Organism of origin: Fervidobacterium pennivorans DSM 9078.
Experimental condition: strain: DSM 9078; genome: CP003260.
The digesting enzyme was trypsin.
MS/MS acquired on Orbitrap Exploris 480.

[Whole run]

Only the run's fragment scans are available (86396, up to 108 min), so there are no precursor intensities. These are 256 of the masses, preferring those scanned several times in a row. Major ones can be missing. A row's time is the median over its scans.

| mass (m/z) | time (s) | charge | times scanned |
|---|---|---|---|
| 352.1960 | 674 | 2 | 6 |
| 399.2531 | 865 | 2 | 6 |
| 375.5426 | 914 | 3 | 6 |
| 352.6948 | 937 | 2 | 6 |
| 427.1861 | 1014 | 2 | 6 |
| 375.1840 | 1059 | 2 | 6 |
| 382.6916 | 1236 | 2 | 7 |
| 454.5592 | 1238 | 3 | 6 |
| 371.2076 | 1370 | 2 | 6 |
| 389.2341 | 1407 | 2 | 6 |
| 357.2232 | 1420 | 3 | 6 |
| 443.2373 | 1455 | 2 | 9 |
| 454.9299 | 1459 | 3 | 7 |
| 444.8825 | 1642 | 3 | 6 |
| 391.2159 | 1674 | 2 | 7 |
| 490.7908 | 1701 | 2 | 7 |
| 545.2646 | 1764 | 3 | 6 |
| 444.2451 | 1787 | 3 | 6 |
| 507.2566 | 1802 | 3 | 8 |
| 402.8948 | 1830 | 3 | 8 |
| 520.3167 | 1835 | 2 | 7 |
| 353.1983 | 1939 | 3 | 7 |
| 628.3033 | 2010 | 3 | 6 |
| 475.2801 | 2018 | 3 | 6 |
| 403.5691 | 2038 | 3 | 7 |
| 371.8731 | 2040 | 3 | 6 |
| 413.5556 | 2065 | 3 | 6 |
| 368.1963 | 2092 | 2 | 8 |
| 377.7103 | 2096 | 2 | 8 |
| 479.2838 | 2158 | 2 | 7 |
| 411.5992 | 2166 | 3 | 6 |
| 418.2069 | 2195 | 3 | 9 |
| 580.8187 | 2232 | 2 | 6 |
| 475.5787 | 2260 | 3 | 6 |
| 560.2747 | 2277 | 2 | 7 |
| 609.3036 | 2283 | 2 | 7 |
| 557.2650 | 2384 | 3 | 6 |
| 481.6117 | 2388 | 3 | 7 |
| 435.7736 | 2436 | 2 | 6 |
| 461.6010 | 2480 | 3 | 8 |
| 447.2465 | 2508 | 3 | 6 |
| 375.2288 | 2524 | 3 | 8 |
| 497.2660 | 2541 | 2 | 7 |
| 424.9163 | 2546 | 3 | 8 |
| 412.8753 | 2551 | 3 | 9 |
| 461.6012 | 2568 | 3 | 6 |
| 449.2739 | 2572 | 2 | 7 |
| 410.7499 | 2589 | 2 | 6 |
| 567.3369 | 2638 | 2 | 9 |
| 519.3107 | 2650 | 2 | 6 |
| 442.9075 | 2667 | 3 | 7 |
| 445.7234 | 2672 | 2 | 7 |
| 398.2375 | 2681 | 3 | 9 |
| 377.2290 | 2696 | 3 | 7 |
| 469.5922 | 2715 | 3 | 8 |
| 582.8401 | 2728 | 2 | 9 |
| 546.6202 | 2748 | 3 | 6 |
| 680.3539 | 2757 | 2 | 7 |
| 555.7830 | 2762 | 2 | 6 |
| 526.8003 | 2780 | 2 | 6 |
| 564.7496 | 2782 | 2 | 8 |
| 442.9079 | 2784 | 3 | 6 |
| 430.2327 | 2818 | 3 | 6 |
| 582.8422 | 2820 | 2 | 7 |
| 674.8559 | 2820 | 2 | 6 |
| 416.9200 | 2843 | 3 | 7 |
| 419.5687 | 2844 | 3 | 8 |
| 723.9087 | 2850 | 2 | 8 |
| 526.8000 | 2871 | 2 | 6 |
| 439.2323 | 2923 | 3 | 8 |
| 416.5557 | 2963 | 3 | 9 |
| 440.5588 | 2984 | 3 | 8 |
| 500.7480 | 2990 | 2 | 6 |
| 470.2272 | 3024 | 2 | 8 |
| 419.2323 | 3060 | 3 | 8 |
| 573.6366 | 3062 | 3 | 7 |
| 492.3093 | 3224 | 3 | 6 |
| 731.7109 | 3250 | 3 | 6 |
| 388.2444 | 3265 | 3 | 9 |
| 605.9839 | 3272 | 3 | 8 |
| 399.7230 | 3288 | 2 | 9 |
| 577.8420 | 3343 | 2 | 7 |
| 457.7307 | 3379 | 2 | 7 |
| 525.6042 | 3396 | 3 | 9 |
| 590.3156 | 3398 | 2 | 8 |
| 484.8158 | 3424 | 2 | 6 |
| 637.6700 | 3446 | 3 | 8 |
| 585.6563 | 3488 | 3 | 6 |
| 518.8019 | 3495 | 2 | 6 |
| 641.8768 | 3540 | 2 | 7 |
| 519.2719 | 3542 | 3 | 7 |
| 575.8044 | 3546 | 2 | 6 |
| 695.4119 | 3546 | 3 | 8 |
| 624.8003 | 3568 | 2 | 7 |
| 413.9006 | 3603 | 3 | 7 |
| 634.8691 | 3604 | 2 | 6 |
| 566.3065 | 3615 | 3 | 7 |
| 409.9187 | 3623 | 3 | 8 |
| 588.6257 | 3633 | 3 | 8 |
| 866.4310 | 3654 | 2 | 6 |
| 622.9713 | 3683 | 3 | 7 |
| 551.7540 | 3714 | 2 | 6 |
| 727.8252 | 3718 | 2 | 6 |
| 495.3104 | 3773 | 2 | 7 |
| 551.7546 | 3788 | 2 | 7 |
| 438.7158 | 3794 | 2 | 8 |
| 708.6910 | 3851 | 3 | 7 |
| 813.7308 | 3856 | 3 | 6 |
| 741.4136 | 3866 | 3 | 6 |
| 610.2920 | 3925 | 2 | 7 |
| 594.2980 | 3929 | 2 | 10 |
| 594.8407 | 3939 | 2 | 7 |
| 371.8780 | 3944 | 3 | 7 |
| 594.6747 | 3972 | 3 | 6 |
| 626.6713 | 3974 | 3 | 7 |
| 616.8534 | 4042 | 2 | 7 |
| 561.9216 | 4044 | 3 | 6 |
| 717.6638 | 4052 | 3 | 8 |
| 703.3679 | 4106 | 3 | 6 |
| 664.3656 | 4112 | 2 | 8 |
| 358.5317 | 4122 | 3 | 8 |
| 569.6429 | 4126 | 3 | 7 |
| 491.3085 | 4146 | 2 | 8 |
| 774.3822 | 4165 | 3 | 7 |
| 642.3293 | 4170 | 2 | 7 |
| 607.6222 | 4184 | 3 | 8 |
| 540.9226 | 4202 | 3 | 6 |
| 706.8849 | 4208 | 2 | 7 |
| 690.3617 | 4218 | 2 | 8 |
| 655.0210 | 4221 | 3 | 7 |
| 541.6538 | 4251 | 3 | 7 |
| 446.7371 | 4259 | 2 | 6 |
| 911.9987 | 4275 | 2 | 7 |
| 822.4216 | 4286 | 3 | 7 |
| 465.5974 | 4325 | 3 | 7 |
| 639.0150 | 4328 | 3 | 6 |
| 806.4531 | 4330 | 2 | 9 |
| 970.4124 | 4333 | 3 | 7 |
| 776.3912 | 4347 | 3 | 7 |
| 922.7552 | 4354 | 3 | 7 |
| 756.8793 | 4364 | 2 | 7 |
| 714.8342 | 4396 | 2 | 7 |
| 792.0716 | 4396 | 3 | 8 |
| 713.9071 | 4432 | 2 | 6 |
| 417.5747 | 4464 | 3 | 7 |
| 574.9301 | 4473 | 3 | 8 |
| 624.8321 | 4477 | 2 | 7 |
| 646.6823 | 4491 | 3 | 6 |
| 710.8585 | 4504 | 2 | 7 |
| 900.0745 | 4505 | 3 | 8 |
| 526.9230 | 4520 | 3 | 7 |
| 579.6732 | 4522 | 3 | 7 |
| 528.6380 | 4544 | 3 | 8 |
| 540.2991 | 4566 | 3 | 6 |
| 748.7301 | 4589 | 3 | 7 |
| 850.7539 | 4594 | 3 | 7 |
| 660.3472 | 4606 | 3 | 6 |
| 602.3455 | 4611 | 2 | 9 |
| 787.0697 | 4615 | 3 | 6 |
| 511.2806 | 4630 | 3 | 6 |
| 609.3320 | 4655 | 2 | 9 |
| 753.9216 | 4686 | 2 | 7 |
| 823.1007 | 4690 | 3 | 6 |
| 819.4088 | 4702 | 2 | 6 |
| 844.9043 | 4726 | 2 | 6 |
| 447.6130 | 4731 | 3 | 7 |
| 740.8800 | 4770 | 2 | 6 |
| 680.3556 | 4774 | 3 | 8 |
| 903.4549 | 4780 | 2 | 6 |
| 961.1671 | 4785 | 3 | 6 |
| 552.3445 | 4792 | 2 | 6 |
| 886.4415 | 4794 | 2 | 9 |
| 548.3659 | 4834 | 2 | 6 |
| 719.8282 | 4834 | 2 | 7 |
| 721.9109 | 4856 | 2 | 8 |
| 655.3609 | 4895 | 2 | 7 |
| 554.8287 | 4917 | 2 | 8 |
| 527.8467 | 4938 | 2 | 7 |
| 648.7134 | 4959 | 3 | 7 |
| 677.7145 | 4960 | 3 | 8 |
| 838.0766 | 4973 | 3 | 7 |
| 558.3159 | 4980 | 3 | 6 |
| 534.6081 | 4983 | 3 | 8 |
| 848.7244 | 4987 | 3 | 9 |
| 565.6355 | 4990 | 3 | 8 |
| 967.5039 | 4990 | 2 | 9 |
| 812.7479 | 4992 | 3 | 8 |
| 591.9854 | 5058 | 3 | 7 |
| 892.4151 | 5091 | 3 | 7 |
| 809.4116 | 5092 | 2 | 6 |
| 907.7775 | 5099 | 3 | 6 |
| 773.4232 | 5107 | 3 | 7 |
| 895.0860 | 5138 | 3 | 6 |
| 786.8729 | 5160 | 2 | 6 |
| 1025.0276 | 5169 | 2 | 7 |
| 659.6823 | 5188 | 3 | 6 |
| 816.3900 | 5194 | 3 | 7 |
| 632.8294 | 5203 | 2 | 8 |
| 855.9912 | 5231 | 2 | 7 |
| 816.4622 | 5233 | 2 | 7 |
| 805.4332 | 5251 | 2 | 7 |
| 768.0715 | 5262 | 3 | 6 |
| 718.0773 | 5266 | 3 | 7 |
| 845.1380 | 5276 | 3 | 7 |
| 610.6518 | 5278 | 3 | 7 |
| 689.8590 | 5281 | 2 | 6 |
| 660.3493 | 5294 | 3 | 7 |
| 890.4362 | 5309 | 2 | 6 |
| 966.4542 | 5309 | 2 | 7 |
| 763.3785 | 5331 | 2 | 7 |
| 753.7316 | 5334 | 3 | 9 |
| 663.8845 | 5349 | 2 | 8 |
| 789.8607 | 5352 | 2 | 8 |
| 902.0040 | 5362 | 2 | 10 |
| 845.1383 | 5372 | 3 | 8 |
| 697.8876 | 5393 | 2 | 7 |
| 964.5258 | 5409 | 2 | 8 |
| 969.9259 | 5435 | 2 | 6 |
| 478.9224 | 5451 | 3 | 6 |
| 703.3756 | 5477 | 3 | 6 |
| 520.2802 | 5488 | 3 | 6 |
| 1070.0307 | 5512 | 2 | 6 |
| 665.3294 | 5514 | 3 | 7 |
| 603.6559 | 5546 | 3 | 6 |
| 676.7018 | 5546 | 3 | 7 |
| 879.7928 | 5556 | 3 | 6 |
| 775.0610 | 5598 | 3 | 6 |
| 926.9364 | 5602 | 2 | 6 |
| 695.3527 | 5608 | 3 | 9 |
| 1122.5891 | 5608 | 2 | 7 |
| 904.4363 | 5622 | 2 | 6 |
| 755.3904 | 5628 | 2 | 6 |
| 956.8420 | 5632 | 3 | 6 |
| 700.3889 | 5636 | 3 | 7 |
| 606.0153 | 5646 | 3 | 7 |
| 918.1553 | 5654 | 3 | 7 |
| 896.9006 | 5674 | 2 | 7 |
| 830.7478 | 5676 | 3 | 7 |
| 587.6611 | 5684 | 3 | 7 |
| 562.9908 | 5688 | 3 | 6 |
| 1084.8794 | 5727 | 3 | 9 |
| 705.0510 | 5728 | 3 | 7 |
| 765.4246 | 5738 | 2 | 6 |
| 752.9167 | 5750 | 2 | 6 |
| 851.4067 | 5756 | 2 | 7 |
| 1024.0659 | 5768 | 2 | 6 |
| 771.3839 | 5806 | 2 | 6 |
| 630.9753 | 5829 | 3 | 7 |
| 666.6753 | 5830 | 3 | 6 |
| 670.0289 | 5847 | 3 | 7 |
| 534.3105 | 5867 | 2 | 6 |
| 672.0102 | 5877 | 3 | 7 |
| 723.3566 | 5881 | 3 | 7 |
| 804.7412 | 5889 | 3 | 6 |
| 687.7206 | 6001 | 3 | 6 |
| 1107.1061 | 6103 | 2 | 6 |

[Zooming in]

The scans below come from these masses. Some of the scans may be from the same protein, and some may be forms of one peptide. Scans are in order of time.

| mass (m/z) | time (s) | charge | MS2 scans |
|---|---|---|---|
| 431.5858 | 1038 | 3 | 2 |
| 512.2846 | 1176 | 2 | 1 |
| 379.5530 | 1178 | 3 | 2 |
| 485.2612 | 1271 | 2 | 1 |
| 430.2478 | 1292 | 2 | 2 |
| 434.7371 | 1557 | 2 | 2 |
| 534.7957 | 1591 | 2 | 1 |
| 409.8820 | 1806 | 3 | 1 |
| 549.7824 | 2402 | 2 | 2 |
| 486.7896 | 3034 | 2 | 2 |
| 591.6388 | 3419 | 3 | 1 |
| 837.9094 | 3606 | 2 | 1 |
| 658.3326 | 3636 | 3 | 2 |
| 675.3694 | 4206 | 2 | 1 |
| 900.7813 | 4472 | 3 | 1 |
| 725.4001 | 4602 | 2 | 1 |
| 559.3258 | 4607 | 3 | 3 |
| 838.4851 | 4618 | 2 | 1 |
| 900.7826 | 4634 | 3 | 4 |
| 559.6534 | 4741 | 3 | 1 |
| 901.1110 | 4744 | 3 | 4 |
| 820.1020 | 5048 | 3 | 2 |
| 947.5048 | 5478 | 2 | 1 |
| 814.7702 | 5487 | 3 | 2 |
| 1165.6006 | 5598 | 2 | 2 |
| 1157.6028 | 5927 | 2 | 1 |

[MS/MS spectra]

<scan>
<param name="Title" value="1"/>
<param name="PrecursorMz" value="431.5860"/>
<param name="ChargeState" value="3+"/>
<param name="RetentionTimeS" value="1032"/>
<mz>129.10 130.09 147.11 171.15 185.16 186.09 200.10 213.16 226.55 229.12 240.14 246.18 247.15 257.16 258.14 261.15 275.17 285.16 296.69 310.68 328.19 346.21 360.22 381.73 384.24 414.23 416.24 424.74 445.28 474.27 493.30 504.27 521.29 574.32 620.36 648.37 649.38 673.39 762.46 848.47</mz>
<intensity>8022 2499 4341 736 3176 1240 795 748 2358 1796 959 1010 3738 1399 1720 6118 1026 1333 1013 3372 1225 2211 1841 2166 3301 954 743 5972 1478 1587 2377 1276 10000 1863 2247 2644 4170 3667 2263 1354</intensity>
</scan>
Top hit: RINHVVEVAQK - confident, 99%
Peak identities: b4 (521.29) | y1-H2O (129.10) | b4++ (261.15) | b7++ (424.74) | y1 (147.11) | y6 (673.39) | b5++ (310.68) | b3 (384.24) | y1-NH3 (130.09) | a4 (493.30) | b5 (620.36) | y3 (346.21) | y5 (574.32) | b6++ (360.22) | internal-VE (229.12) | y2-NH3 (258.14) | b8++ (474.27) | y4 (445.28) | y2-H2O (257.16) | b7 (848.47) | b4-NH3 (504.27) | internal-VVE (328.19) | y2 (275.17) | internal-AQ (200.10)

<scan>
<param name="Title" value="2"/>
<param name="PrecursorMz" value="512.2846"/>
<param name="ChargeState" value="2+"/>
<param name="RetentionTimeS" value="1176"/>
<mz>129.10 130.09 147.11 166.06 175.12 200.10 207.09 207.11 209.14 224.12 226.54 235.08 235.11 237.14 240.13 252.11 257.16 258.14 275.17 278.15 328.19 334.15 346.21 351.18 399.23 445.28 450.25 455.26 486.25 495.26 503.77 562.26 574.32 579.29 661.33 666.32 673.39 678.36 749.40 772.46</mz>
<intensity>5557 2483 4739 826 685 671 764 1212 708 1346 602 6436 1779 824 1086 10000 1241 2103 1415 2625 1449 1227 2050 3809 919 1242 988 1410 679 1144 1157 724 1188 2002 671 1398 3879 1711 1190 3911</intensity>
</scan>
Against scan 1, the neutral mass is about 269.18 Da lighter. The peaks in common include scan 1's y1, y2, y3, y4, y5 and y6. Shifted by that mass: scan 1's b4 to 252.11 (b2 here), b5 to 351.18 (b3 here), b7 to 579.29 (b5 here).
Top hit: NHVVEVAQK - confident, 99%
Peak identities: b2 (252.11) | b2-NH3 (235.08) | y1-H2O (129.10) | y1 (147.11) | y7 (772.46) | y6 (673.39) | b3 (351.18) | y1-NH3 (130.09) | y2-NH3 (258.14) | y3 (346.21) | b5 (579.29) | b6 (678.36) | internal-VVE (328.19) | y2 (275.17) | y8++ (455.26) | a2 (224.12) | y4 (445.28) | y2-H2O (257.16) | b3-NH3 (334.15) | b7 (749.40) | y5 (574.32) | parent-NH3++ (503.77) | b4 (450.25) | internal-VEVA (399.23) | internal-HV (237.14) | b5-NH3 (562.26) | internal-HV-CO (209.14) | internal-AQ (200.10) | b6-NH3 (661.33)

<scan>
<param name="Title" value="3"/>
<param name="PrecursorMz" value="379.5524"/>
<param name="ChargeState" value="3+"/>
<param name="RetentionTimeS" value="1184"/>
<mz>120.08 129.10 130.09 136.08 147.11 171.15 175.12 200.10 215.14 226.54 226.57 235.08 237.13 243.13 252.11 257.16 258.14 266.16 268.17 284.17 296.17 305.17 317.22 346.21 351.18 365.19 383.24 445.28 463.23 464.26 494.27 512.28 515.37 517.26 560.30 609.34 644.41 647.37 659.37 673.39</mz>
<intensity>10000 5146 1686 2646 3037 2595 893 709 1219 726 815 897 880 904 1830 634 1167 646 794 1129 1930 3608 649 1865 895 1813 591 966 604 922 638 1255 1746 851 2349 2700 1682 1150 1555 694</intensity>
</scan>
Relative to scan 2, this peptide measures about 113.08 Da heavier. Recurring here: that scan's y1, y3, y4 and y6. Shifted by that mass: that scan's b2 to 365.19 (b3 here), b3 to 464.26 (b4 here).
Top hit: INHVVEVAQK - confident, 99%
Peak identities: y1-H2O (129.10) | y1 (147.11) | y3 (346.21) | b3 (365.19) | y1-NH3 (130.09) | y9++ (512.28) | y2-NH3 (258.14) | y4 (445.28) | b4 (464.26) | internal-NHV (351.18) | y6 (673.39) | y2-H2O (257.16)

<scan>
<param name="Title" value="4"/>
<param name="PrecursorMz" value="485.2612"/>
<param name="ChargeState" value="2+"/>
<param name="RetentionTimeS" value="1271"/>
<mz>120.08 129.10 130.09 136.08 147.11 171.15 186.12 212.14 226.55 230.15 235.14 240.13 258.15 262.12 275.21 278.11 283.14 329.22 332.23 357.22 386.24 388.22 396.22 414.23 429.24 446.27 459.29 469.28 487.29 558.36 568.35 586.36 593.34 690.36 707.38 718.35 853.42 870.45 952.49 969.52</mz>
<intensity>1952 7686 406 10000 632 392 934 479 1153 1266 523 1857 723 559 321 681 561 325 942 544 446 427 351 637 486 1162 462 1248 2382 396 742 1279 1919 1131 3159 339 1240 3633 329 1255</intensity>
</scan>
Top hit: VYNFNGKK - confident, 99%
Peak identities: Y immonium (136.08) | y1-H2O (129.10) | y7 (870.45) | y6 (707.38) | F immonium (120.08) | y5 (593.34) | parent (969.52) | y7-NH3 (853.42) | y4 (446.27) | y6-NH3 (690.36) | y3 (332.23) | internal-GK (186.12) | internal-YN (278.11) | y1 (147.11) | internal-NF (262.12) | a2 (235.14) | y4-NH3 (429.24) | y1-NH3 (130.09) | y2 (275.21)

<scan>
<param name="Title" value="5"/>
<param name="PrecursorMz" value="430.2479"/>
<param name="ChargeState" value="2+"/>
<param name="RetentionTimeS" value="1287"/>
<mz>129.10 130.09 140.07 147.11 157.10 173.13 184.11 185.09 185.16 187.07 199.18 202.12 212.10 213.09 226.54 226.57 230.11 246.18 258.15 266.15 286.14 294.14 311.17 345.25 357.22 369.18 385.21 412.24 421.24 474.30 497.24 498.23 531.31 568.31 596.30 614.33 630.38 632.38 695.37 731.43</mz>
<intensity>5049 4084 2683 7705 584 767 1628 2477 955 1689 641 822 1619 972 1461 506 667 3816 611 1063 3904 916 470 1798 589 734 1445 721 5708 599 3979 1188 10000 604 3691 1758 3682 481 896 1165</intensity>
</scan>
Top hit: QTVGEVVK - confident, 99%
Peak identities: y5 (531.31) | y1 (147.11) | parent-H2O++ (421.24) | y1-H2O (129.10) | y1-NH3 (130.09) | b5-H2O (497.24) | internal-VGE (286.14) | y2 (246.18) | b6-H2O (596.30) | y6 (630.38) | y3 (345.25) | internal-GE (187.07) | b2-H2O (212.10) | internal-VGEV (385.21) | y7 (731.43) | b2-NH3 (213.09) | b7-H2O (695.37) | a2 (202.12) | b4-NH3 (369.18) | b2 (230.11) | internal-TVG (258.15) | y4 (474.30) | y7-H2O++ (357.22) | internal-VG (157.10) | b3-H2O (311.17)

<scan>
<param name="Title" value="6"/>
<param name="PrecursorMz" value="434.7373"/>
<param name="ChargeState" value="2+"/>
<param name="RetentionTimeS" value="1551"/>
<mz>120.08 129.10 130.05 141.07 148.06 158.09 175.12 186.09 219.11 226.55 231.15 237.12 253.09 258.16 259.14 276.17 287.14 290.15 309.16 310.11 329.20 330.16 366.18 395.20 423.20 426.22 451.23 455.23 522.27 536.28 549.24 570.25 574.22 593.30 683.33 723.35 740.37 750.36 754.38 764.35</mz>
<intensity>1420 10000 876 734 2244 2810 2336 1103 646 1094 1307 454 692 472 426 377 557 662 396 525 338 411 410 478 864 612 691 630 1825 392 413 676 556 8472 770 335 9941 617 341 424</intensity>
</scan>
Top hit: KFAAFER - confident, 99%
Peak identities: y6 (740.37) | y5 (593.30) | y1-NH3 (158.09) | y1 (175.12) | y4 (522.27) | F immonium (120.08) | y3 (451.23) | internal-FAA (290.15) | internal-FA (219.11) | parent-NH3++ (426.22) | y2-NH3 (287.14) | b2-H2O (258.16) | b2-NH3 (259.14) | b2 (276.17) | b3-H2O (329.20) | y6-NH3 (723.35)

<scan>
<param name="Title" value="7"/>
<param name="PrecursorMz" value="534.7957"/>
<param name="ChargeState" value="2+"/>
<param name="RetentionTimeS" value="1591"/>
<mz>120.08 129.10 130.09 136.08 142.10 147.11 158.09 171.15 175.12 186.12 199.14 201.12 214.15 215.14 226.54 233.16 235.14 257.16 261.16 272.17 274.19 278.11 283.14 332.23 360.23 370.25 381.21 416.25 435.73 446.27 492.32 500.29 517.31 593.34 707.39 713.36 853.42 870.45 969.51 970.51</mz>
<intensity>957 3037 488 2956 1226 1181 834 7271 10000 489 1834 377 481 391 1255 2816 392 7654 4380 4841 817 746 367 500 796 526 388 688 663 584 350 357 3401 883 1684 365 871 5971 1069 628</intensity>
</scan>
Compared with scan 4, the neutral mass is about 99.07 Da heavier. Shared peaks include that scan's y1, y3, y4, y5, y6 and y7.
Top hit: VVYNFNGKK - confident, 99%
Peak identities: a2 (171.15) | y7 (870.45) | y1-H2O (129.10) | Y immonium (136.08) | b2 (199.14) | y6 (707.39) | y1 (147.11) | y8 (969.51) | F immonium (120.08) | y5 (593.34) | y7-NH3 (853.42) | y7++ (435.73) | y4 (446.27) | y3 (332.23) | y1-NH3 (130.09)

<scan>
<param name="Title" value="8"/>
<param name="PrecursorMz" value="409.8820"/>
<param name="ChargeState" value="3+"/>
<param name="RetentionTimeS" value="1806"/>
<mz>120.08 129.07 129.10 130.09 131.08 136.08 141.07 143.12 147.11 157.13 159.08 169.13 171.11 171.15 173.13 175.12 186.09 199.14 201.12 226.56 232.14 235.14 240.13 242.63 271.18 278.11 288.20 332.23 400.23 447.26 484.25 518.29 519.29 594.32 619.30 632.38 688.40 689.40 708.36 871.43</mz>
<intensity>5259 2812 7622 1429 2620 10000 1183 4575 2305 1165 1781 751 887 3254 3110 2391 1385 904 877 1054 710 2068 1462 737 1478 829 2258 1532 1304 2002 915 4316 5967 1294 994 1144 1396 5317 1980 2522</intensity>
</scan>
Top hit: GTVVYNFN[Deamidated]GKK - confident, 99%
Peak identities: Y immonium (136.08) | y1-H2O (129.10) | F immonium (120.08) | a2 (131.08) | y7 (871.43) | y1 (147.11) | y4 (447.26) | y6 (708.36) | b2 (159.08) | y3 (332.23) | b3-H2O (240.13) | y1-NH3 (130.09) | y5 (594.32) | b2-H2O (141.07)

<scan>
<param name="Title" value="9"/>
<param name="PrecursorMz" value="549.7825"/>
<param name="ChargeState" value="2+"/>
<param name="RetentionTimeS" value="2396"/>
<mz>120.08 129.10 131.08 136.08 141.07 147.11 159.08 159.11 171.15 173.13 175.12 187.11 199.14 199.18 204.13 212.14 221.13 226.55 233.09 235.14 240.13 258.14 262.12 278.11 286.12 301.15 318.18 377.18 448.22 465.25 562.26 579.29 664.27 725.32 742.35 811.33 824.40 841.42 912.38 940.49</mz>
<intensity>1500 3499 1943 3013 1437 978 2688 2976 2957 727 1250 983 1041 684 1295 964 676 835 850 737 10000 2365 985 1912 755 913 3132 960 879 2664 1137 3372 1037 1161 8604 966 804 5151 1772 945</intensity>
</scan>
Against scan 8, this peptide measures about 129.07 Da lighter. Recurring here: that scan's b2 and y1. Moved by the same mass: that scan's y4 to 318.18 (y3 here), y5 to 465.25 (y4 here), y6 to 579.29 (y5 here), y7 to 742.35 (y6 here).
Top hit: GTVVYNFNGK - confident, 99%
Peak identities: b3-H2O (240.13) | y6 (742.35) | y7 (841.42) | y1-H2O (129.10) | y5 (579.29) | y3 (318.18) | Y immonium (136.08) | internal-VV-CO (171.15) | b2 (159.08) | y4 (465.25) | b3 (258.14) | a2 (131.08) | internal-YN (278.11) | F immonium (120.08) | b2-H2O (141.07) | y2 (204.13) | y6-NH3 (725.32) | y5-NH3 (562.26) | internal-VV (199.14) | internal-NF (262.12) | y2-NH3 (187.11) | y1 (147.11) | internal-VYN (377.18) | y8 (940.49) | y3-NH3 (301.15) | y4-NH3 (448.22) | y7-NH3 (824.40)

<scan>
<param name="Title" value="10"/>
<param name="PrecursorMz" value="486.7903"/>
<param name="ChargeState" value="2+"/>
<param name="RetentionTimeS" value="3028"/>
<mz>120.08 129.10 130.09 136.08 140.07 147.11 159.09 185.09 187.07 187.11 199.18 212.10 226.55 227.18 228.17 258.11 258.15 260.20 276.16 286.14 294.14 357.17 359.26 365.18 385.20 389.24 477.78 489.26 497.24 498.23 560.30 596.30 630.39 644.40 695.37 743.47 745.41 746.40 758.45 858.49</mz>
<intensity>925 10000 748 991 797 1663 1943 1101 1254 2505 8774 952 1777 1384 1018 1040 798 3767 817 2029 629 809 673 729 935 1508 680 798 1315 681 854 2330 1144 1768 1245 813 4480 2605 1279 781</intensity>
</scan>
Against scan 5, this peptide measures about 113.08 Da heavier. Shifted by that mass: that scan's y1 to 260.20 (y2 here), y2 to 359.26 (y3 here), y5 to 644.40 (y6 here), y6 to 743.47 (y7 here).
Top hit: QTVGEVVKL - fairly confident, 95%
Peak identities: y2 (260.20) | b6-H2O (596.30) | internal-VGE (286.14) | y6 (644.40) | b5-H2O (497.24) | b7-H2O (695.37) | b2-H2O (212.10) | y7 (743.47) | internal-TVG (258.15) | b5-NH3 (498.23) | parent-H2O++ (477.78) | y3 (359.26)

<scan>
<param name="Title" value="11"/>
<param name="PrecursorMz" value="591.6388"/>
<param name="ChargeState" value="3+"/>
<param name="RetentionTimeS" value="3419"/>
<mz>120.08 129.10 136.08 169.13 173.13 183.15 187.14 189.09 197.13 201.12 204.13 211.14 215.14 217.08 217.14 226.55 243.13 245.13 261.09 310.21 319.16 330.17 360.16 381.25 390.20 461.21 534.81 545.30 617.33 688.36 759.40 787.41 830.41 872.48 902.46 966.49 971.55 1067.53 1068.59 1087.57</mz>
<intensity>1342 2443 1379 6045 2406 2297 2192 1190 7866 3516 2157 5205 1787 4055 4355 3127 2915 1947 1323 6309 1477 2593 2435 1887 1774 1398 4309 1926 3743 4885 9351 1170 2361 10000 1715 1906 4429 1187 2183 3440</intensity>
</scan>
Top hit: ISEDQIGKDEIAELGR - tentative, 40%; or ISEDQLGKDEIAELGR - tentative, 40%
These differ only by I and L, which have the same mass.
Peak identities, assuming the first: b2 (201.12) | y10 (1087.57) | b3 (330.17) | a2 (173.13) | y15++ (830.41) | y5 (545.30) | y8 (902.46)

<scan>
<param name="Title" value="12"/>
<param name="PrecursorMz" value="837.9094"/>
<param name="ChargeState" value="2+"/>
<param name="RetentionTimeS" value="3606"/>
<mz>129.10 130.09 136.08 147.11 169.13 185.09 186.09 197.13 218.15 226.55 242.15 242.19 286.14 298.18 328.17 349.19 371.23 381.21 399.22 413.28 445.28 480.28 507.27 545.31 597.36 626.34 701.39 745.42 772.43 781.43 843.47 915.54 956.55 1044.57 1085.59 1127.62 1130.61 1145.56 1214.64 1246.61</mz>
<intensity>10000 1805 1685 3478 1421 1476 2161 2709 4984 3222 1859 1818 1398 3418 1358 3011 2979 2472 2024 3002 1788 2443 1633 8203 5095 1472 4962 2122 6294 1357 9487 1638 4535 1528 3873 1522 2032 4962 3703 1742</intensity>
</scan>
Top hit: ANSGMEEIAAGAQNIAK - confident, 99%
Peak identities: y1-H2O (129.10) | y9 (843.47) | y8 (772.43) | y2 (218.15) | y7 (701.39) | y10 (956.55) | y11 (1085.59) | y12 (1214.64) | y1 (147.11) | b2 (186.09) | y1-NH3 (130.09) | y4 (445.28)

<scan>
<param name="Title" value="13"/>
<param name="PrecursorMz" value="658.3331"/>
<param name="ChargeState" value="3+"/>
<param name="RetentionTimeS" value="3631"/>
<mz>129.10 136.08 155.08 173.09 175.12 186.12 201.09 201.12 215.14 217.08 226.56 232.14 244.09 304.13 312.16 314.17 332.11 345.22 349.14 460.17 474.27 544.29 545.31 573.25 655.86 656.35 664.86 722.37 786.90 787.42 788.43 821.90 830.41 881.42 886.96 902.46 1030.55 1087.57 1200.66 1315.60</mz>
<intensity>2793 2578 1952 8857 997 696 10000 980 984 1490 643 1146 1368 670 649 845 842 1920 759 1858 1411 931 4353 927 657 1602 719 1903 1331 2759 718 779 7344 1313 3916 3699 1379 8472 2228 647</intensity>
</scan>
Top hit: AEISEDQIGKDEIAELGR - tentative, 50%; or AEISEDQLGKDEIAELGR - tentative, 50%
These differ only by I and L, which have the same mass.
Peak identities, assuming the first: b2 (201.09) | a2 (173.09) | y10 (1087.57) | y15++ (830.41) | y5 (545.31) | y16++ (886.96) | y8 (902.46) | y11 (1200.66) | y3 (345.22) | y13++ (722.37) | internal-SEDQ (460.17) | y12-NH3++ (656.35) | internal-SE (217.08) | y4 (474.27) | y9 (1030.55) | internal-DQ (244.09) | y14++ (786.90) | y2 (232.14) | y1 (175.12) | internal-IS (201.12) | y10++ (544.29) | b3 (314.17) | internal-SED (332.11) | y15-NH3++ (821.90) | y12++ (664.86) | internal-GK (186.12) | y12-H2O++ (655.86) | b12 (1315.60)

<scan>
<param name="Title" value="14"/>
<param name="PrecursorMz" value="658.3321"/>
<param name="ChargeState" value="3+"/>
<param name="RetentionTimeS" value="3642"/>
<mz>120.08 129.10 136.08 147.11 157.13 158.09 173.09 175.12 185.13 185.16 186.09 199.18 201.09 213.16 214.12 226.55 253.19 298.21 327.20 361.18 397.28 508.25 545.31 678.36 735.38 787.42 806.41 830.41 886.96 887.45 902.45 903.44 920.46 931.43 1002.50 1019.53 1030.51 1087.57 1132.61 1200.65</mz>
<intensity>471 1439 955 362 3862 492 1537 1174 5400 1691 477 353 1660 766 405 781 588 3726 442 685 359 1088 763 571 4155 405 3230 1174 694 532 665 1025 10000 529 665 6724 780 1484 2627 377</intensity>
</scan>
Top hit: AEISEDQIGKDEIAELGR - tentative, 45%; or AEISEDQLGKDEIAELGR - tentative, 45%
These differ only by I and L, which have the same mass.
Peak identities, assuming the first: b2 (201.09) | a2 (173.09) | y10 (1087.57) | y15++ (830.41) | y1 (175.12) | y5 (545.31) | y16++ (886.96) | y8 (902.45) | y1-NH3 (158.09) | y7 (787.42) | y11 (1200.65)

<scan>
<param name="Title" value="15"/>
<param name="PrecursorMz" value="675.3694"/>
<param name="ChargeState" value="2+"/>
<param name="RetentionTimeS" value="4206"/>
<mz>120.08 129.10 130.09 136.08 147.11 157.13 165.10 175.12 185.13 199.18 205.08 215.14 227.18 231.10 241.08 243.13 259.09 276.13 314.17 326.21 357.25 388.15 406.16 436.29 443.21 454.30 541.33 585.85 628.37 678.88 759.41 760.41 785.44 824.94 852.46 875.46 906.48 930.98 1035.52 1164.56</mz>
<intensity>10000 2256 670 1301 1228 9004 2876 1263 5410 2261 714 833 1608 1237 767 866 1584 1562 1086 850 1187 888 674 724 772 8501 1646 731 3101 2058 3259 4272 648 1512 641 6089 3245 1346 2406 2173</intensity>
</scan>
Top hit: not identified

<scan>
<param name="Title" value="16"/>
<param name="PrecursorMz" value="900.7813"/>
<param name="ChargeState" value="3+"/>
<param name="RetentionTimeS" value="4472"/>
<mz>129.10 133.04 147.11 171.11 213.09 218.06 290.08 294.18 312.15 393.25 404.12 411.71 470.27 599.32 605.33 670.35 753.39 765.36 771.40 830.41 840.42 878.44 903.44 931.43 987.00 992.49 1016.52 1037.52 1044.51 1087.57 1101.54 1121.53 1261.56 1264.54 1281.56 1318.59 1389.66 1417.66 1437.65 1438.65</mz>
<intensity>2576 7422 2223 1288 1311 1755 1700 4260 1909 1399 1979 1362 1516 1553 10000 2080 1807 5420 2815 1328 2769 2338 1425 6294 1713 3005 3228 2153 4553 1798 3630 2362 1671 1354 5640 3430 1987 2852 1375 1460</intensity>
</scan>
Top hit: VANNDLTAEISEDQIGKDEIAELGR - doubtful, 30%; or VANNDLTAEISEDQLGKDEIAELGR - doubtful, 30%
These differ only by I and L, which have the same mass.
Peak identities, assuming the first: y16-NH3++ (878.44) | y19++ (1037.52) | y10 (1087.57) | y18++ (987.00) | y15++ (830.41) | b2 (171.11)
Probably co-isolated: VRVDEATC[Carbamidomethyl]IGC[Carbamidomethyl]GVC[Carbamidomethyl]ENLC[Carbamidomethyl]PDVFK, charge 3, m/z 900.07; its peaks: y1 (147.11) | y2 (294.18) | y3 (393.25) | b4 (470.27) | b5 (599.32) | y5 (605.33) | b6 (670.35) | y6 (765.36) | b7 (771.40) | b8 (931.43) | y8 (992.49) | b9 (1044.51) | b10 (1101.54) | y9 (1121.53) | b11 (1261.56) | y10 (1281.56) | b12 (1318.59) | b13 (1417.66) | y12 (1437.65)

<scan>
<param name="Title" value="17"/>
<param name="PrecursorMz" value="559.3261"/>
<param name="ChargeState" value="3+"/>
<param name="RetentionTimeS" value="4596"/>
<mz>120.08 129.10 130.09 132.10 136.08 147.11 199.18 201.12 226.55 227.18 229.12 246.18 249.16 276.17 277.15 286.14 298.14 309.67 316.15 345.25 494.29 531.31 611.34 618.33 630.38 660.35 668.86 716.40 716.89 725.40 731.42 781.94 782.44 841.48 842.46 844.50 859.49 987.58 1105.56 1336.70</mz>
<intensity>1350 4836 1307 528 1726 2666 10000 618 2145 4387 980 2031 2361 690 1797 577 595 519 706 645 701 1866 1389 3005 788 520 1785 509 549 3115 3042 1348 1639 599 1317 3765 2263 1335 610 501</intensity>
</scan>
Relative to scan 5, this peptide measures about 816.48 Da heavier. Recurring here: scan 5's y1, y2, y3, y5, y6 and y7.
Top hit: ILIDSFKQTVGEVVK - confident, 99%
Peak identities: a2 (199.18) | y1-H2O (129.10) | b2 (227.18) | y13++ (725.40) | y7 (731.42) | y1 (147.11) | y8 (859.49) | y2 (246.18) | y5 (531.31) | y12++ (668.86) | y14++ isotope (782.44) | y11++ (611.34) | F immonium (120.08) | y14++ (781.94) | y9 (987.58) | y8-NH3 (842.46) | y1-NH3 (130.09) | internal-ID (229.12) | y6 (630.38) | internal-IDS (316.15) | y9++ (494.29) | internal-FK (276.17) | y3 (345.25) | internal-TV (201.12) | internal-IDS-H2O (298.14) | internal-VGE (286.14) | y13-NH3++ (716.89) | y12-NH3++ (660.35) | y13-H2O++ (716.40) | y12 (1336.70)

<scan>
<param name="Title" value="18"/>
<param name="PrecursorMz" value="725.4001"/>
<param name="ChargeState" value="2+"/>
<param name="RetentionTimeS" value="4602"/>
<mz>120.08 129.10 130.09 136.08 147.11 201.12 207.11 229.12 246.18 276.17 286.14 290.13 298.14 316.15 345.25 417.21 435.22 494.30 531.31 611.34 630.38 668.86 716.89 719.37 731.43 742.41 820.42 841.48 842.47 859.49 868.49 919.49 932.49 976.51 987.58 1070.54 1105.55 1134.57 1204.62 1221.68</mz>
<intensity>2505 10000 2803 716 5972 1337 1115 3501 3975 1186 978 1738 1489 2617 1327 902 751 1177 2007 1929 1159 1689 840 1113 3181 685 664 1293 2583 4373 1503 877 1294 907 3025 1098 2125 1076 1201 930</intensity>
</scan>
Compared with scan 17, this peptide measures about 226.17 Da lighter. Shared peaks include that scan's y5, y6, y7, y8, y9, y9++, y11++ and y12++.
Top hit: IDSFKQTVGEVVK - confident, 99%
Peak identities: y1-H2O (129.10) | y1 (147.11) | y8 (859.49) | y2 (246.18) | b2 (229.12) | y7 (731.43) | y9 (987.58) | y1-NH3 (130.09) | b3 (316.15) | y8-NH3 (842.47) | F immonium (120.08) | b10 (1105.55) | y5 (531.31) | y11++ (611.34) | y12++ (668.86) | b3-H2O (298.14) | a2 (201.12) | y3 (345.25) | y8-H2O (841.48) | b11 (1204.62) | internal-FK (276.17) | y9++ (494.30) | y6 (630.38) | b6 (719.37) | internal-VGE (286.14) | y11 (1221.68) | b9 (976.51) | b8 (919.49) | parent-NH3++ (716.89) | b7 (820.42)

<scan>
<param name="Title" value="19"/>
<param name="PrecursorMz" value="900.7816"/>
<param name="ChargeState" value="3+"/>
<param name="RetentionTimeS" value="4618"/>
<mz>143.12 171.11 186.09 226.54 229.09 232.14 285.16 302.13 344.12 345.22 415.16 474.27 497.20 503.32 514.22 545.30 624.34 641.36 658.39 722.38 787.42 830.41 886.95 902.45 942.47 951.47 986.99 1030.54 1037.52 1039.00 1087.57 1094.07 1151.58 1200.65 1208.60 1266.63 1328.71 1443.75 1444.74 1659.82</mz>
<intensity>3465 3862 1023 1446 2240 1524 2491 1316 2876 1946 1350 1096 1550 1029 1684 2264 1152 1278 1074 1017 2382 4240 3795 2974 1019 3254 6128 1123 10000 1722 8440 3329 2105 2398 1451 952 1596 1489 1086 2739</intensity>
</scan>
Top hit: VANNDLTAEISEDQIGKDEIAELGR - tentative, 50%; or VANNDLTAEISEDQLGKDEIAELGR - tentative, 50%
These differ only by I and L, which have the same mass.
Peak identities, assuming the first: y19++ (1037.52) | y10 (1087.57) | y18++ (986.99) | y15++ (830.41) | b2 (171.11) | y16++ (886.95) | a2 (143.12) | y20++ (1094.07) | y17++ (951.47) | y8 (902.45) | internal-NND (344.12) | y15 (1659.82) | b3 (285.16) | y11 (1200.65) | y7 (787.42) | y5 (545.30) | internal-NN (229.09) | y21++ (1151.58) | y3 (345.22) | b5 (514.22) | y12 (1328.71) | b5-NH3 (497.20) | y2 (232.14) | y13 (1443.75) | y22++ (1208.60) | internal-ANND (415.16) | internal-TAE (302.13) | y6-NH3 (641.36) | y9 (1030.54) | y4 (474.27) | y6 (658.39) | internal-AN (186.09) | y17-H2O++ (942.47) | y13++ (722.38)

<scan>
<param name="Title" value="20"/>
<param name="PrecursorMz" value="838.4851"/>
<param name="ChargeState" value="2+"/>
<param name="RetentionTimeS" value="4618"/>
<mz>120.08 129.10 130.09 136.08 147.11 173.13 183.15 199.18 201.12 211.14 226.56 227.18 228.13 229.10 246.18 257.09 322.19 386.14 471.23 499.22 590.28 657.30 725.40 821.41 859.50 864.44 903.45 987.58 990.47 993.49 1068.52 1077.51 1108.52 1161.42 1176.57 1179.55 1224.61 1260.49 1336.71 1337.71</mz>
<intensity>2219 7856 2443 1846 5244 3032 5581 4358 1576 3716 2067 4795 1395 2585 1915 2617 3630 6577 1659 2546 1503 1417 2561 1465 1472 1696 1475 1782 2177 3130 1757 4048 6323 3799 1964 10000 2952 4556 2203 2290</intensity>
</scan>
Same neutral mass as scan 17, at another charge and at about the same time. The peaks in common include scan 17's b2, y1, y2, y9, y12 and y13++.
Top hit: ILIDSFKQTVGEVVK - fairly confident, 90%
Peak identities: y1-H2O (129.10) | y1 (147.11) | b2 (227.18) | a2 (199.18) | y13++ (725.40) | y1-NH3 (130.09) | y12 isotope (1337.71) | F immonium (120.08) | y12 (1336.71) | y2 (246.18) | y9 (987.58)

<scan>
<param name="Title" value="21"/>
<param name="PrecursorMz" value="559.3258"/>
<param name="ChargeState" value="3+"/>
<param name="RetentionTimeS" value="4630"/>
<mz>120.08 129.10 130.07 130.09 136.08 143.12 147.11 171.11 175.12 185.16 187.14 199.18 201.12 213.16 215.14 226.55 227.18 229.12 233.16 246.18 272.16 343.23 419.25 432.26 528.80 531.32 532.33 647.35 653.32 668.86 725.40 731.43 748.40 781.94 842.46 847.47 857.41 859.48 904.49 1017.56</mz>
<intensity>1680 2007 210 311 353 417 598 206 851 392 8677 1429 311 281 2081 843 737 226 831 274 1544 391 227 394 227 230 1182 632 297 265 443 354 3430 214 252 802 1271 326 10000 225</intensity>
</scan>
The same neutral mass as scan 20, at another charge and at about the same time. Shared peaks include scan 20's b2, y1, y2 and y13++.
Top hit: ILIDSFKQTVGEVVK - confident, 99%
Peak identities: y1-H2O (129.10) | F immonium (120.08) | a2 (199.18) | b2 (227.18) | y1 (147.11) | y13++ (725.40) | y7 (731.43) | y8 (859.48) | y1-NH3 (130.09) | y2 (246.18) | y12++ (668.86) | y8-NH3 (842.46) | y5 (531.32) | y14++ (781.94)
Probably co-isolated: TLGVTDLIMR, charge 2, m/z 559.82; its peaks: y1 (175.12) | b2 (215.14) | b3 (272.16) | y3 (419.25) | y4 (532.33) | y5 (647.35) | y6 (748.40) | y7 (847.47) | y8 (904.49)

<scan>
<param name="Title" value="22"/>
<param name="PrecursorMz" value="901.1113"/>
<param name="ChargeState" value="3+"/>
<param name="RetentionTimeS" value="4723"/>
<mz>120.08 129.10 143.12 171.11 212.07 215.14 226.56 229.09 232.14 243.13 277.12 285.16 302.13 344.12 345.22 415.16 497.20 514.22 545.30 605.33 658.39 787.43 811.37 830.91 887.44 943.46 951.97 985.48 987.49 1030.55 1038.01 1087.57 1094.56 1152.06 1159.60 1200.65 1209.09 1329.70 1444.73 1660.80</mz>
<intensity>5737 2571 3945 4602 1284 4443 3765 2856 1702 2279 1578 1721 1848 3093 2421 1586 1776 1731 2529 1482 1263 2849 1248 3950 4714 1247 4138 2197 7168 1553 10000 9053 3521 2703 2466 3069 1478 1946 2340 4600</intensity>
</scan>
Top hit: VANNDLTAEISEDQ[Deamidated]IGKDEIAELGR - tentative, 50%; or VANNDLTAEISEDQ[Deamidated]LGKDEIAELGR - tentative, 50%
These differ only by I and L, which have the same mass.
Peak identities, assuming the first: y19++ (1038.01) | y10 (1087.57) | y18++ (987.49) | y16++ (887.44) | b2 (171.11) | y15 (1660.80) | internal-LT (215.14) | y17++ (951.97) | y15++ (830.91) | a2 (143.12) | y20++ (1094.56) | internal-NND (344.12) | y11 (1200.65) | internal-NN (229.09) | y7 (787.43) | y21++ (1152.06) | y5 (545.30) | y3 (345.22) | y13 (1444.73) | internal-EI (243.13) | y12 (1329.70) | internal-TAE (302.13) | b5-NH3 (497.20) | b5 (514.22) | b3 (285.16) | y2 (232.14) | internal-ANND (415.16) | y9 (1030.55) | y22++ (1209.09) | y6 (658.39) | y17-NH3++ (943.46)

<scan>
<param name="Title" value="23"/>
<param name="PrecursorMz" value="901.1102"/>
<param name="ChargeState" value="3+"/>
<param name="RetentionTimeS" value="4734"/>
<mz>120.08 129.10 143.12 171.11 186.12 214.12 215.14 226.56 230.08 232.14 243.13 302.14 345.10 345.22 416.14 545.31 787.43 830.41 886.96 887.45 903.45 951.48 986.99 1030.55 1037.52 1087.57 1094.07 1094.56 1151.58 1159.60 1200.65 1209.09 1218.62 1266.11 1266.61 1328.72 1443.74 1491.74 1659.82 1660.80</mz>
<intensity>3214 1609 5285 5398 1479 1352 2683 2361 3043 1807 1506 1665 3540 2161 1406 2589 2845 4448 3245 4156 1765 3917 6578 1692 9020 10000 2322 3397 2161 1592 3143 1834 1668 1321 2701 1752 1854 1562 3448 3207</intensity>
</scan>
Top hit: VANN[Deamidated]DLTAEISEDQIGKDEIAELGR - tentative, 45%; or VANN[Deamidated]DLTAEISEDQLGKDEIAELGR - tentative, 45%; or VAN[Deamidated]NDLTAEISEDQIGKDEIAELGR - doubtful, 5%
Peak identities, assuming the first: y10 (1087.57) | y19++ (1037.52) | y18++ (986.99) | b2 (171.11) | a2 (143.12) | y15++ (830.41) | y16++ isotope (887.45) | y17++ (951.48) | internal-NN[Deamidated]D (345.10) | y15 (1659.82) | y16++ (886.96) | y11 (1200.65) | internal-NN[Deamidated] (230.08) | y7 (787.43) | y23++ isotope (1266.61) | internal-LT (215.14) | y5 (545.31) | y20++ (1094.07) | y3 (345.22) | y21++ (1151.58) | y13 (1443.74) | y22++ (1209.09) | y2 (232.14) | y12 (1328.72) | y9 (1030.55) | internal-TAE (302.14) | internal-EI (243.13) | internal-GK (186.12) | internal-ANN[Deamidated]D (416.14) | y23++ (1266.11)

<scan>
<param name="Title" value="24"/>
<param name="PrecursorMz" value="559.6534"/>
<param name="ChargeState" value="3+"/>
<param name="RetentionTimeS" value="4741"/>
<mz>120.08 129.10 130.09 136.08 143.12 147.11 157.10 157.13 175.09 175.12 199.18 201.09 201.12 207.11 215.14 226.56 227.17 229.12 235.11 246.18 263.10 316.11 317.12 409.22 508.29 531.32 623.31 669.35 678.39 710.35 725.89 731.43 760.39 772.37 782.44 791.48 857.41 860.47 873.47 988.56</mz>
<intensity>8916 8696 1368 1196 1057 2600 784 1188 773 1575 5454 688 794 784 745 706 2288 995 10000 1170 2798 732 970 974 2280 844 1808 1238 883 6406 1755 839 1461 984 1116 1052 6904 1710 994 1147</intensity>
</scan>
Relative to scan 17, the neutral mass is about 0.98 Da heavier. Shared peaks include scan 17's b2, y1, y2, y5 and y7. Shifted by that mass, divided by the ion's charge: that scan's y8 to 860.47, y9 to 988.56, y12++ to 669.35, y13++ to 725.89, y14++ to 782.44.
Top hit: ILIDSFKQ[Deamidated]TVGEVVK - confident, 99%
Peak identities: F immonium (120.08) | y1-H2O (129.10) | a2 (199.18) | y1 (147.11) | b2 (227.17) | y13++ (725.89) | y8 (860.47) | y1-NH3 (130.09) | y12++ (669.35) | y2 (246.18) | y9 (988.56) | y14++ (782.44) | y5 (531.32) | y7 (731.43)

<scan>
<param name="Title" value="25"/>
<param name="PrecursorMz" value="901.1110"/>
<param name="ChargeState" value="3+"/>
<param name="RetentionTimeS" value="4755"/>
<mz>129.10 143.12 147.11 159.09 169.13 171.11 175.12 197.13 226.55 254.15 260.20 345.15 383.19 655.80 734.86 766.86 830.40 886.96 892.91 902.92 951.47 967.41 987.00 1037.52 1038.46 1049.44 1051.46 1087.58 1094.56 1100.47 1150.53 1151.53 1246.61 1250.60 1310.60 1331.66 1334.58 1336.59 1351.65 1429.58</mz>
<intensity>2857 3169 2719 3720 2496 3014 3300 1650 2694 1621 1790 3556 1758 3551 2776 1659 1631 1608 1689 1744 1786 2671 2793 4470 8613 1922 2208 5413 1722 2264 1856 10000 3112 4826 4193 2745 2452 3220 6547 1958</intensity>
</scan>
Top hit: VANN[Deamidated]DLTAEISEDQIGKDEIAELGR - doubtful, 35%; or VAN[Deamidated]NDLTAEISEDQIGKDEIAELGR - doubtful, 25%; or VAN[Deamidated]NDLTAEISEDQLGKDEIAELGR - doubtful, 25%
Peak identities, assuming the first: y10 (1087.58) | y19++ (1037.52) | y1 (175.12) | a2 (143.12) | b2 (171.11) | y18++ (987.00) | y17++ (951.47) | y16++ (886.96)

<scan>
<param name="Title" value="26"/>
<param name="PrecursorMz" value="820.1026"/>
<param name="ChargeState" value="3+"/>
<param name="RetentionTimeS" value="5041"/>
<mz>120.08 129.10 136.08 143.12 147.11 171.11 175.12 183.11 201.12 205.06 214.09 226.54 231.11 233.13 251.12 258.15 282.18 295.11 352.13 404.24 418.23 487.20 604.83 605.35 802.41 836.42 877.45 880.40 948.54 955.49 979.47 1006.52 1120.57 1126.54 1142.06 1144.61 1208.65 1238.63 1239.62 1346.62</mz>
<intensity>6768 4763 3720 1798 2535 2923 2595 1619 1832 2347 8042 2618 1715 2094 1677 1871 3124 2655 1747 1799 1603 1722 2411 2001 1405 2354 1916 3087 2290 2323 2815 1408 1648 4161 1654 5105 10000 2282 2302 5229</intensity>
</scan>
Top hit: IGSYNLTAIGM[Oxidation]IPYTEITSAAKK - fairly confident, 90%
Peak identities: y11 (1208.65) | y1-H2O (129.10) | Y immonium (136.08) | b2 (171.11) | y1 (147.11) | y11++ (604.83) | y9 (948.54) | b3 (258.15) | a2 (143.12) | b8-H2O (802.41)
Probably co-isolated: VASFDNGIDALENFK, charge 2, m/z 820.40; its peaks: y7 (836.42) | y9 (1006.52) | y10 (1120.57) | b13 (1346.62)

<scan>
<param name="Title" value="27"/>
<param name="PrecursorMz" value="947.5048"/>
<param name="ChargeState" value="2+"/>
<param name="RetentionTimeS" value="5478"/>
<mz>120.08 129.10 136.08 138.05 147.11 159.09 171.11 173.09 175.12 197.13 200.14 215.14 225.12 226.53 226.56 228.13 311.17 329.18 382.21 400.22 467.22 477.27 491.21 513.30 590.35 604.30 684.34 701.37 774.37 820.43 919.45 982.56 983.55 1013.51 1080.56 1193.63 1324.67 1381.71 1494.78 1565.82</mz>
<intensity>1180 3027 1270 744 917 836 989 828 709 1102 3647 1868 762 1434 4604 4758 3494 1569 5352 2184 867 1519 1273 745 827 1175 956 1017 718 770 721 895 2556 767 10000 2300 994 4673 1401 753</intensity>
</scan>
Top hit: NLTAIGMIPYTEITSAAK - confident, 99%
Peak identities: y10 (1080.56) | b4-H2O (382.21) | b2 (228.13) | y13 (1381.71) | a2 (200.14) | b3-H2O (311.17) | y1-H2O (129.10) | y11 (1193.63) | b4 (400.22) | internal-LT (215.14) | b3 (329.18) | y5 (477.27) | y14 (1494.78) | internal-PYTE (491.21) | Y immonium (136.08) | internal-LT-H2O (197.13) | b7 (701.37) | y12 (1324.67) | internal-IG (171.11) | b7-NH3 (684.34) | y1 (147.11) | internal-TA (173.09) | y6 (590.35) | y8 (820.43) | y15 (1565.82) | b5 (513.30)

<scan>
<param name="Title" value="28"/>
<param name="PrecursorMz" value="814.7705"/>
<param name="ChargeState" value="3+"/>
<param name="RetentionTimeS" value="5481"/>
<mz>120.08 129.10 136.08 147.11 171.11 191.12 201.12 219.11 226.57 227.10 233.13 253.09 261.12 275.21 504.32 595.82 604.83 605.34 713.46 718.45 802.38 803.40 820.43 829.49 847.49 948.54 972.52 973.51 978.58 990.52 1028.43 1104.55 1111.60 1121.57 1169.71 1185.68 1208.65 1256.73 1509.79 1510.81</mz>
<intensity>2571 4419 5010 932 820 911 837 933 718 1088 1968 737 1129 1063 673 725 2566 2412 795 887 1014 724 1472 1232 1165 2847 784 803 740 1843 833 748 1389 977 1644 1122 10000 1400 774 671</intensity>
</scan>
Compared with scan 26, this peptide measures about 16.00 Da lighter. The peaks in common include that scan's b2, y1, y9, y11 and y11++.
Top hit: IGSYNLTAIGMIPYTEITSAAKK - confident, 99%
Peak identities: y11 (1208.65) | Y immonium (136.08) | y1-H2O (129.10) | y9 (948.54) | y11++ (604.83) | internal-PY-CO (233.13) | b10 (990.52) | b8 (820.43) | y10 (1111.60) | y8 (847.49) | internal-PY (261.12) | y2 (275.21) | b11 (1121.57) | y1 (147.11) | y7 (718.45) | b2 (171.11) | b10-NH3 (973.51) | b10-H2O (972.52) | y14 (1509.79) | b11-NH3 (1104.55) | y11-H2O++ (595.82) | b8-NH3 (803.40)

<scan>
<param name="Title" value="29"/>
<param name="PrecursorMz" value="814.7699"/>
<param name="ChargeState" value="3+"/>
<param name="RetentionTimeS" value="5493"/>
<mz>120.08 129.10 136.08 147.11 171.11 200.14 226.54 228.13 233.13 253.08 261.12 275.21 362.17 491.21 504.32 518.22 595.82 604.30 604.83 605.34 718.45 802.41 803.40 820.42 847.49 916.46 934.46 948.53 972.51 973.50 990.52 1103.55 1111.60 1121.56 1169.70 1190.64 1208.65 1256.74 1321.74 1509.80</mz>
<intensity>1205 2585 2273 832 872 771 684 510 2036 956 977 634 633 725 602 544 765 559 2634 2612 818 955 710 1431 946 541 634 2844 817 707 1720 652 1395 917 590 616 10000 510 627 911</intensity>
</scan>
The same precursor as scan 28 and at about the same time. Shared peaks include scan 28's y2, y7, y8, y9, y10, y11, y11++ and y14.
Top hit: IGSYNLTAIGMIPYTEITSAAKK - confident, 99%
Peak identities: y11 (1208.65) | y9 (948.53) | y11++ (604.83) | y1-H2O (129.10) | Y immonium (136.08) | internal-PY-CO (233.13) | b10 (990.52) | b8 (820.42) | y10 (1111.60) | internal-PY (261.12) | b8-H2O (802.41) | y8 (847.49) | b11 (1121.56) | y14 (1509.80) | b2 (171.11) | y1 (147.11) | y7 (718.45) | b10-H2O (972.51) | internal-AK (200.14) | y11-H2O++ (595.82) | internal-PYTE (491.21) | b8-NH3 (803.40) | b10-NH3 (973.50) | b11-H2O (1103.55) | y2 (275.21) | internal-PYT (362.17) | y12 (1321.74) | y11-H2O (1190.64) | y5 (504.32) | internal-PYTEI (604.30) | b5-NH3 (518.22) | internal-NL (228.13)

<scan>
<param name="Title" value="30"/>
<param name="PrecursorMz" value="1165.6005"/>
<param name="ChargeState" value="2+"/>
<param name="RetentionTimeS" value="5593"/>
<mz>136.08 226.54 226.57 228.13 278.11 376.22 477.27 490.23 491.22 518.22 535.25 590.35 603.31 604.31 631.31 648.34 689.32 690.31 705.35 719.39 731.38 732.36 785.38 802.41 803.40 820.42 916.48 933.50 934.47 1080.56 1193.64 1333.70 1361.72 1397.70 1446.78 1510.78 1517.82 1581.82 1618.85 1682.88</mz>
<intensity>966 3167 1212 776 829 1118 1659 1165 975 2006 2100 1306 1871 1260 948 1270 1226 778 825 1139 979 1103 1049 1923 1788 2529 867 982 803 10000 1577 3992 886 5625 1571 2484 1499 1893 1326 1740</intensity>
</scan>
Relative to scan 27, this peptide measures about 436.19 Da heavier. The peaks in common include that scan's y5, y6, y10 and y11.
Top hit: IGSYNLTAIGM[Oxidation]IPYTEITSAAK - confident, 99%
Peak identities: y10 (1080.56) | y13 (1397.70) | y13-CH4SO (1333.70) | b8 (820.42) | b14 (1510.78) | b5 (535.25) | b5-NH3 (518.22) | b8-H2O (802.41) | y15 (1581.82) | b8-NH3 (803.40) | y16 (1682.88) | y5 (477.27) | y11 (1193.64) | y15-CH4SO (1517.82) | y6 (590.35) | b6 (648.34) | y7 (719.39) | y4 (376.22) | b7-NH3 (732.36) | b9 (933.50) | b7-H2O (731.38) | internal-PYTE (491.22) | Y immonium (136.08) | b6-NH3 (631.31) | b9-NH3 (916.48) | internal-YN (278.11) | internal-PYTEIT (705.35) | internal-NL (228.13)

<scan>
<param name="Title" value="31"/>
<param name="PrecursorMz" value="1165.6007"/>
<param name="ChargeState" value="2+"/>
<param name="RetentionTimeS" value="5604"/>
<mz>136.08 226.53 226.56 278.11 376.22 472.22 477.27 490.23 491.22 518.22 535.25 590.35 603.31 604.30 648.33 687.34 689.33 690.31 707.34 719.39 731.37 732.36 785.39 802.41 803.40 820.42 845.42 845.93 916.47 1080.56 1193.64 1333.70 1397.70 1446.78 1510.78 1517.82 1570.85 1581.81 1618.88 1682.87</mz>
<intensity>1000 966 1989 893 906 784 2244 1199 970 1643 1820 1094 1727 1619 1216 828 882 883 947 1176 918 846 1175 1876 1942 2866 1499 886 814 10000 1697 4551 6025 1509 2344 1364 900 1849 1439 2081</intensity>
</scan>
Same precursor as scan 30 and at about the same time. The peaks in common include scan 30's y5, y6, y7, y10, y11, y13, y15 and y16.
Top hit: IGSYNLTAIGM[Oxidation]IPYTEITSAAK - confident, 99%
Peak identities: y10 (1080.56) | y13 (1397.70) | y13-CH4SO (1333.70) | b8 (820.42) | b14 (1510.78) | y5 (477.27) | y16 (1682.87) | b8-NH3 (803.40) | b8-H2O (802.41) | y15 (1581.81) | b5 (535.25) | y11 (1193.64) | b5-NH3 (518.22) | internal-PYTEI (604.30) | y14-CH4SO (1446.78) | y16-CH4SO (1618.88) | y15-CH4SO (1517.82) | b6 (648.33) | y7 (719.39) | y6 (590.35) | Y immonium (136.08) | internal-PYTE (491.22) | b7-H2O (731.37) | y4 (376.22) | internal-YN (278.11) | b7-NH3 (732.36) | b9-NH3 (916.47)

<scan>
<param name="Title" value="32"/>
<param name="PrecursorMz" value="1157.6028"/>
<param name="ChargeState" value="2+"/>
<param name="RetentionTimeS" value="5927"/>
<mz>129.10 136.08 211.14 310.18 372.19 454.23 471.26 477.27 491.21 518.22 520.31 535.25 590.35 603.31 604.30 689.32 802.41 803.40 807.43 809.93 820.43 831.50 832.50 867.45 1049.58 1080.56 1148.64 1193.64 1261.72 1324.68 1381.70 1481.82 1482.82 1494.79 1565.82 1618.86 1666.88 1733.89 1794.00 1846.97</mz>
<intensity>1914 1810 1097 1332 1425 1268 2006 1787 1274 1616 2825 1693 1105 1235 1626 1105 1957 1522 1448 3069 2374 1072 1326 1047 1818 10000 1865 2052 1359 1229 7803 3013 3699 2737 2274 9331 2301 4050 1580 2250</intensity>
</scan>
Against scan 30, the neutral mass is about 16.00 Da lighter. Recurring here: that scan's b5, b8, y5, y6, y10 and y11. Shifted by that mass: that scan's y13 to 1381.70, y15 to 1565.82, y16 to 1666.88.
Top hit: IGSYNLTAIGMIPYTEITSAAK - confident, 98%
Peak identities: y10 (1080.56) | y13 (1381.70) | b8 (820.43) | y16 (1666.88) | y15 (1565.82) | y11 (1193.64) | b8-H2O (802.41) | y1-H2O (129.10) | Y immonium (136.08) | y5 (477.27) | b5 (535.25) | b5-NH3 (518.22) | b8-NH3 (803.40) | internal-PYTE (491.21) | y12 (1324.68) | y6 (590.35) | internal-IP (211.14)

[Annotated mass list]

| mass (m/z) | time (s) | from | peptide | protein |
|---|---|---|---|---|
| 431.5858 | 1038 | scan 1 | RINHVVEVAQK | Methyl-accepting chemotaxis protein (H9UAG4) |
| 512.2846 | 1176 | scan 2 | NHVVEVAQK | Methyl-accepting chemotaxis protein (H9UAG4) |
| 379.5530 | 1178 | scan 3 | INHVVEVAQK | Methyl-accepting chemotaxis protein (H9UAG4) |
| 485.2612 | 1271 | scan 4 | VYNFNGKK | Methyl-accepting chemotaxis protein (H9UAG4) |
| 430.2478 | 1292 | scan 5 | QTVGEVVK | Methyl-accepting chemotaxis protein (H9UAG4) |
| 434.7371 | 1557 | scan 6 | KFAAFER | Methyl-accepting chemotaxis protein (H9UAG4) |
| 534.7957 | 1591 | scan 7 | VVYNFNGKK | Methyl-accepting chemotaxis protein (H9UAG4) |
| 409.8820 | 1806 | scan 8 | GTVVYNFN[Deamidated]GKK | Methyl-accepting chemotaxis protein (H9UAG4) |
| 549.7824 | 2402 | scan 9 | GTVVYNFNGK | Methyl-accepting chemotaxis protein (H9UAG4) |
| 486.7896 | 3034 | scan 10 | QTVGEVVKL | Methyl-accepting chemotaxis protein (H9UAG4) |
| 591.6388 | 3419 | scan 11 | ISEDQIGKDEIAELGR (only a guess) | Methyl-accepting chemotaxis protein (H9UAG4), if the peptide is right |
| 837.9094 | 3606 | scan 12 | ANSGMEEIAAGAQNIAK | Methyl-accepting chemotaxis protein (H9UAG4) |
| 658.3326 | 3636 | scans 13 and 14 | AEISEDQIGKDEIAELGR (I or L uncertain) | Methyl-accepting chemotaxis protein (H9UAG4) |
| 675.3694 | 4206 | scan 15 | no label | - |
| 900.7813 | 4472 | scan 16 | VANNDLTAEISEDQIGKDEIAELGR (only a guess) | Methyl-accepting chemotaxis protein (H9UAG4), if the peptide is right |
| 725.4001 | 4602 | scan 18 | IDSFKQTVGEVVK | Methyl-accepting chemotaxis protein (H9UAG4) |
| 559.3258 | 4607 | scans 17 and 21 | ILIDSFKQTVGEVVK | Methyl-accepting chemotaxis protein (H9UAG4) |
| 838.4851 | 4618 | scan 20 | ILIDSFKQTVGEVVK | Methyl-accepting chemotaxis protein (H9UAG4) |
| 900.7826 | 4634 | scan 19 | VANNDLTAEISEDQIGKDEIAELGR (I or L uncertain) | Methyl-accepting chemotaxis protein (H9UAG4) |
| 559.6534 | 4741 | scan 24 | ILIDSFKQ[Deamidated]TVGEVVK | Methyl-accepting chemotaxis protein (H9UAG4) |
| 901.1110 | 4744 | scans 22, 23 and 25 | VANNDLTAEISEDQ[Deamidated]IGKDEIAELGR (I or L uncertain) | Methyl-accepting chemotaxis protein (H9UAG4) |
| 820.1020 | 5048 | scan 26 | IGSYNLTAIGM[Oxidation]IPYTEITSAAKK | Methyl-accepting chemotaxis protein (H9UAG4) |
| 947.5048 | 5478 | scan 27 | NLTAIGMIPYTEITSAAK | Methyl-accepting chemotaxis protein (H9UAG4) |
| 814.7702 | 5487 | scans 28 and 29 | IGSYNLTAIGMIPYTEITSAAKK | Methyl-accepting chemotaxis protein (H9UAG4) |
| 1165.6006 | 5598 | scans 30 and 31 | IGSYNLTAIGM[Oxidation]IPYTEITSAAK | Methyl-accepting chemotaxis protein (H9UAG4) |
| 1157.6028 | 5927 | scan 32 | IGSYNLTAIGMIPYTEITSAAK | Methyl-accepting chemotaxis protein (H9UAG4) |

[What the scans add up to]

- Scans 1, 2, 3, 4, 5, 6, 7, 8, 9, 10, 12, 13, 14, 17, 18, 19, 20, 21, 22, 23, 24, 25, 26, 27, 28, 29, 30, 31 and 32: 18 peptides of Methyl-accepting chemotaxis protein (Ferpe_0367, H9UAG4). These scans cover residues 239-278, 308-343, 347-362 and 408-424 of its 662 residues. Scans 11 and 16 may belong here too.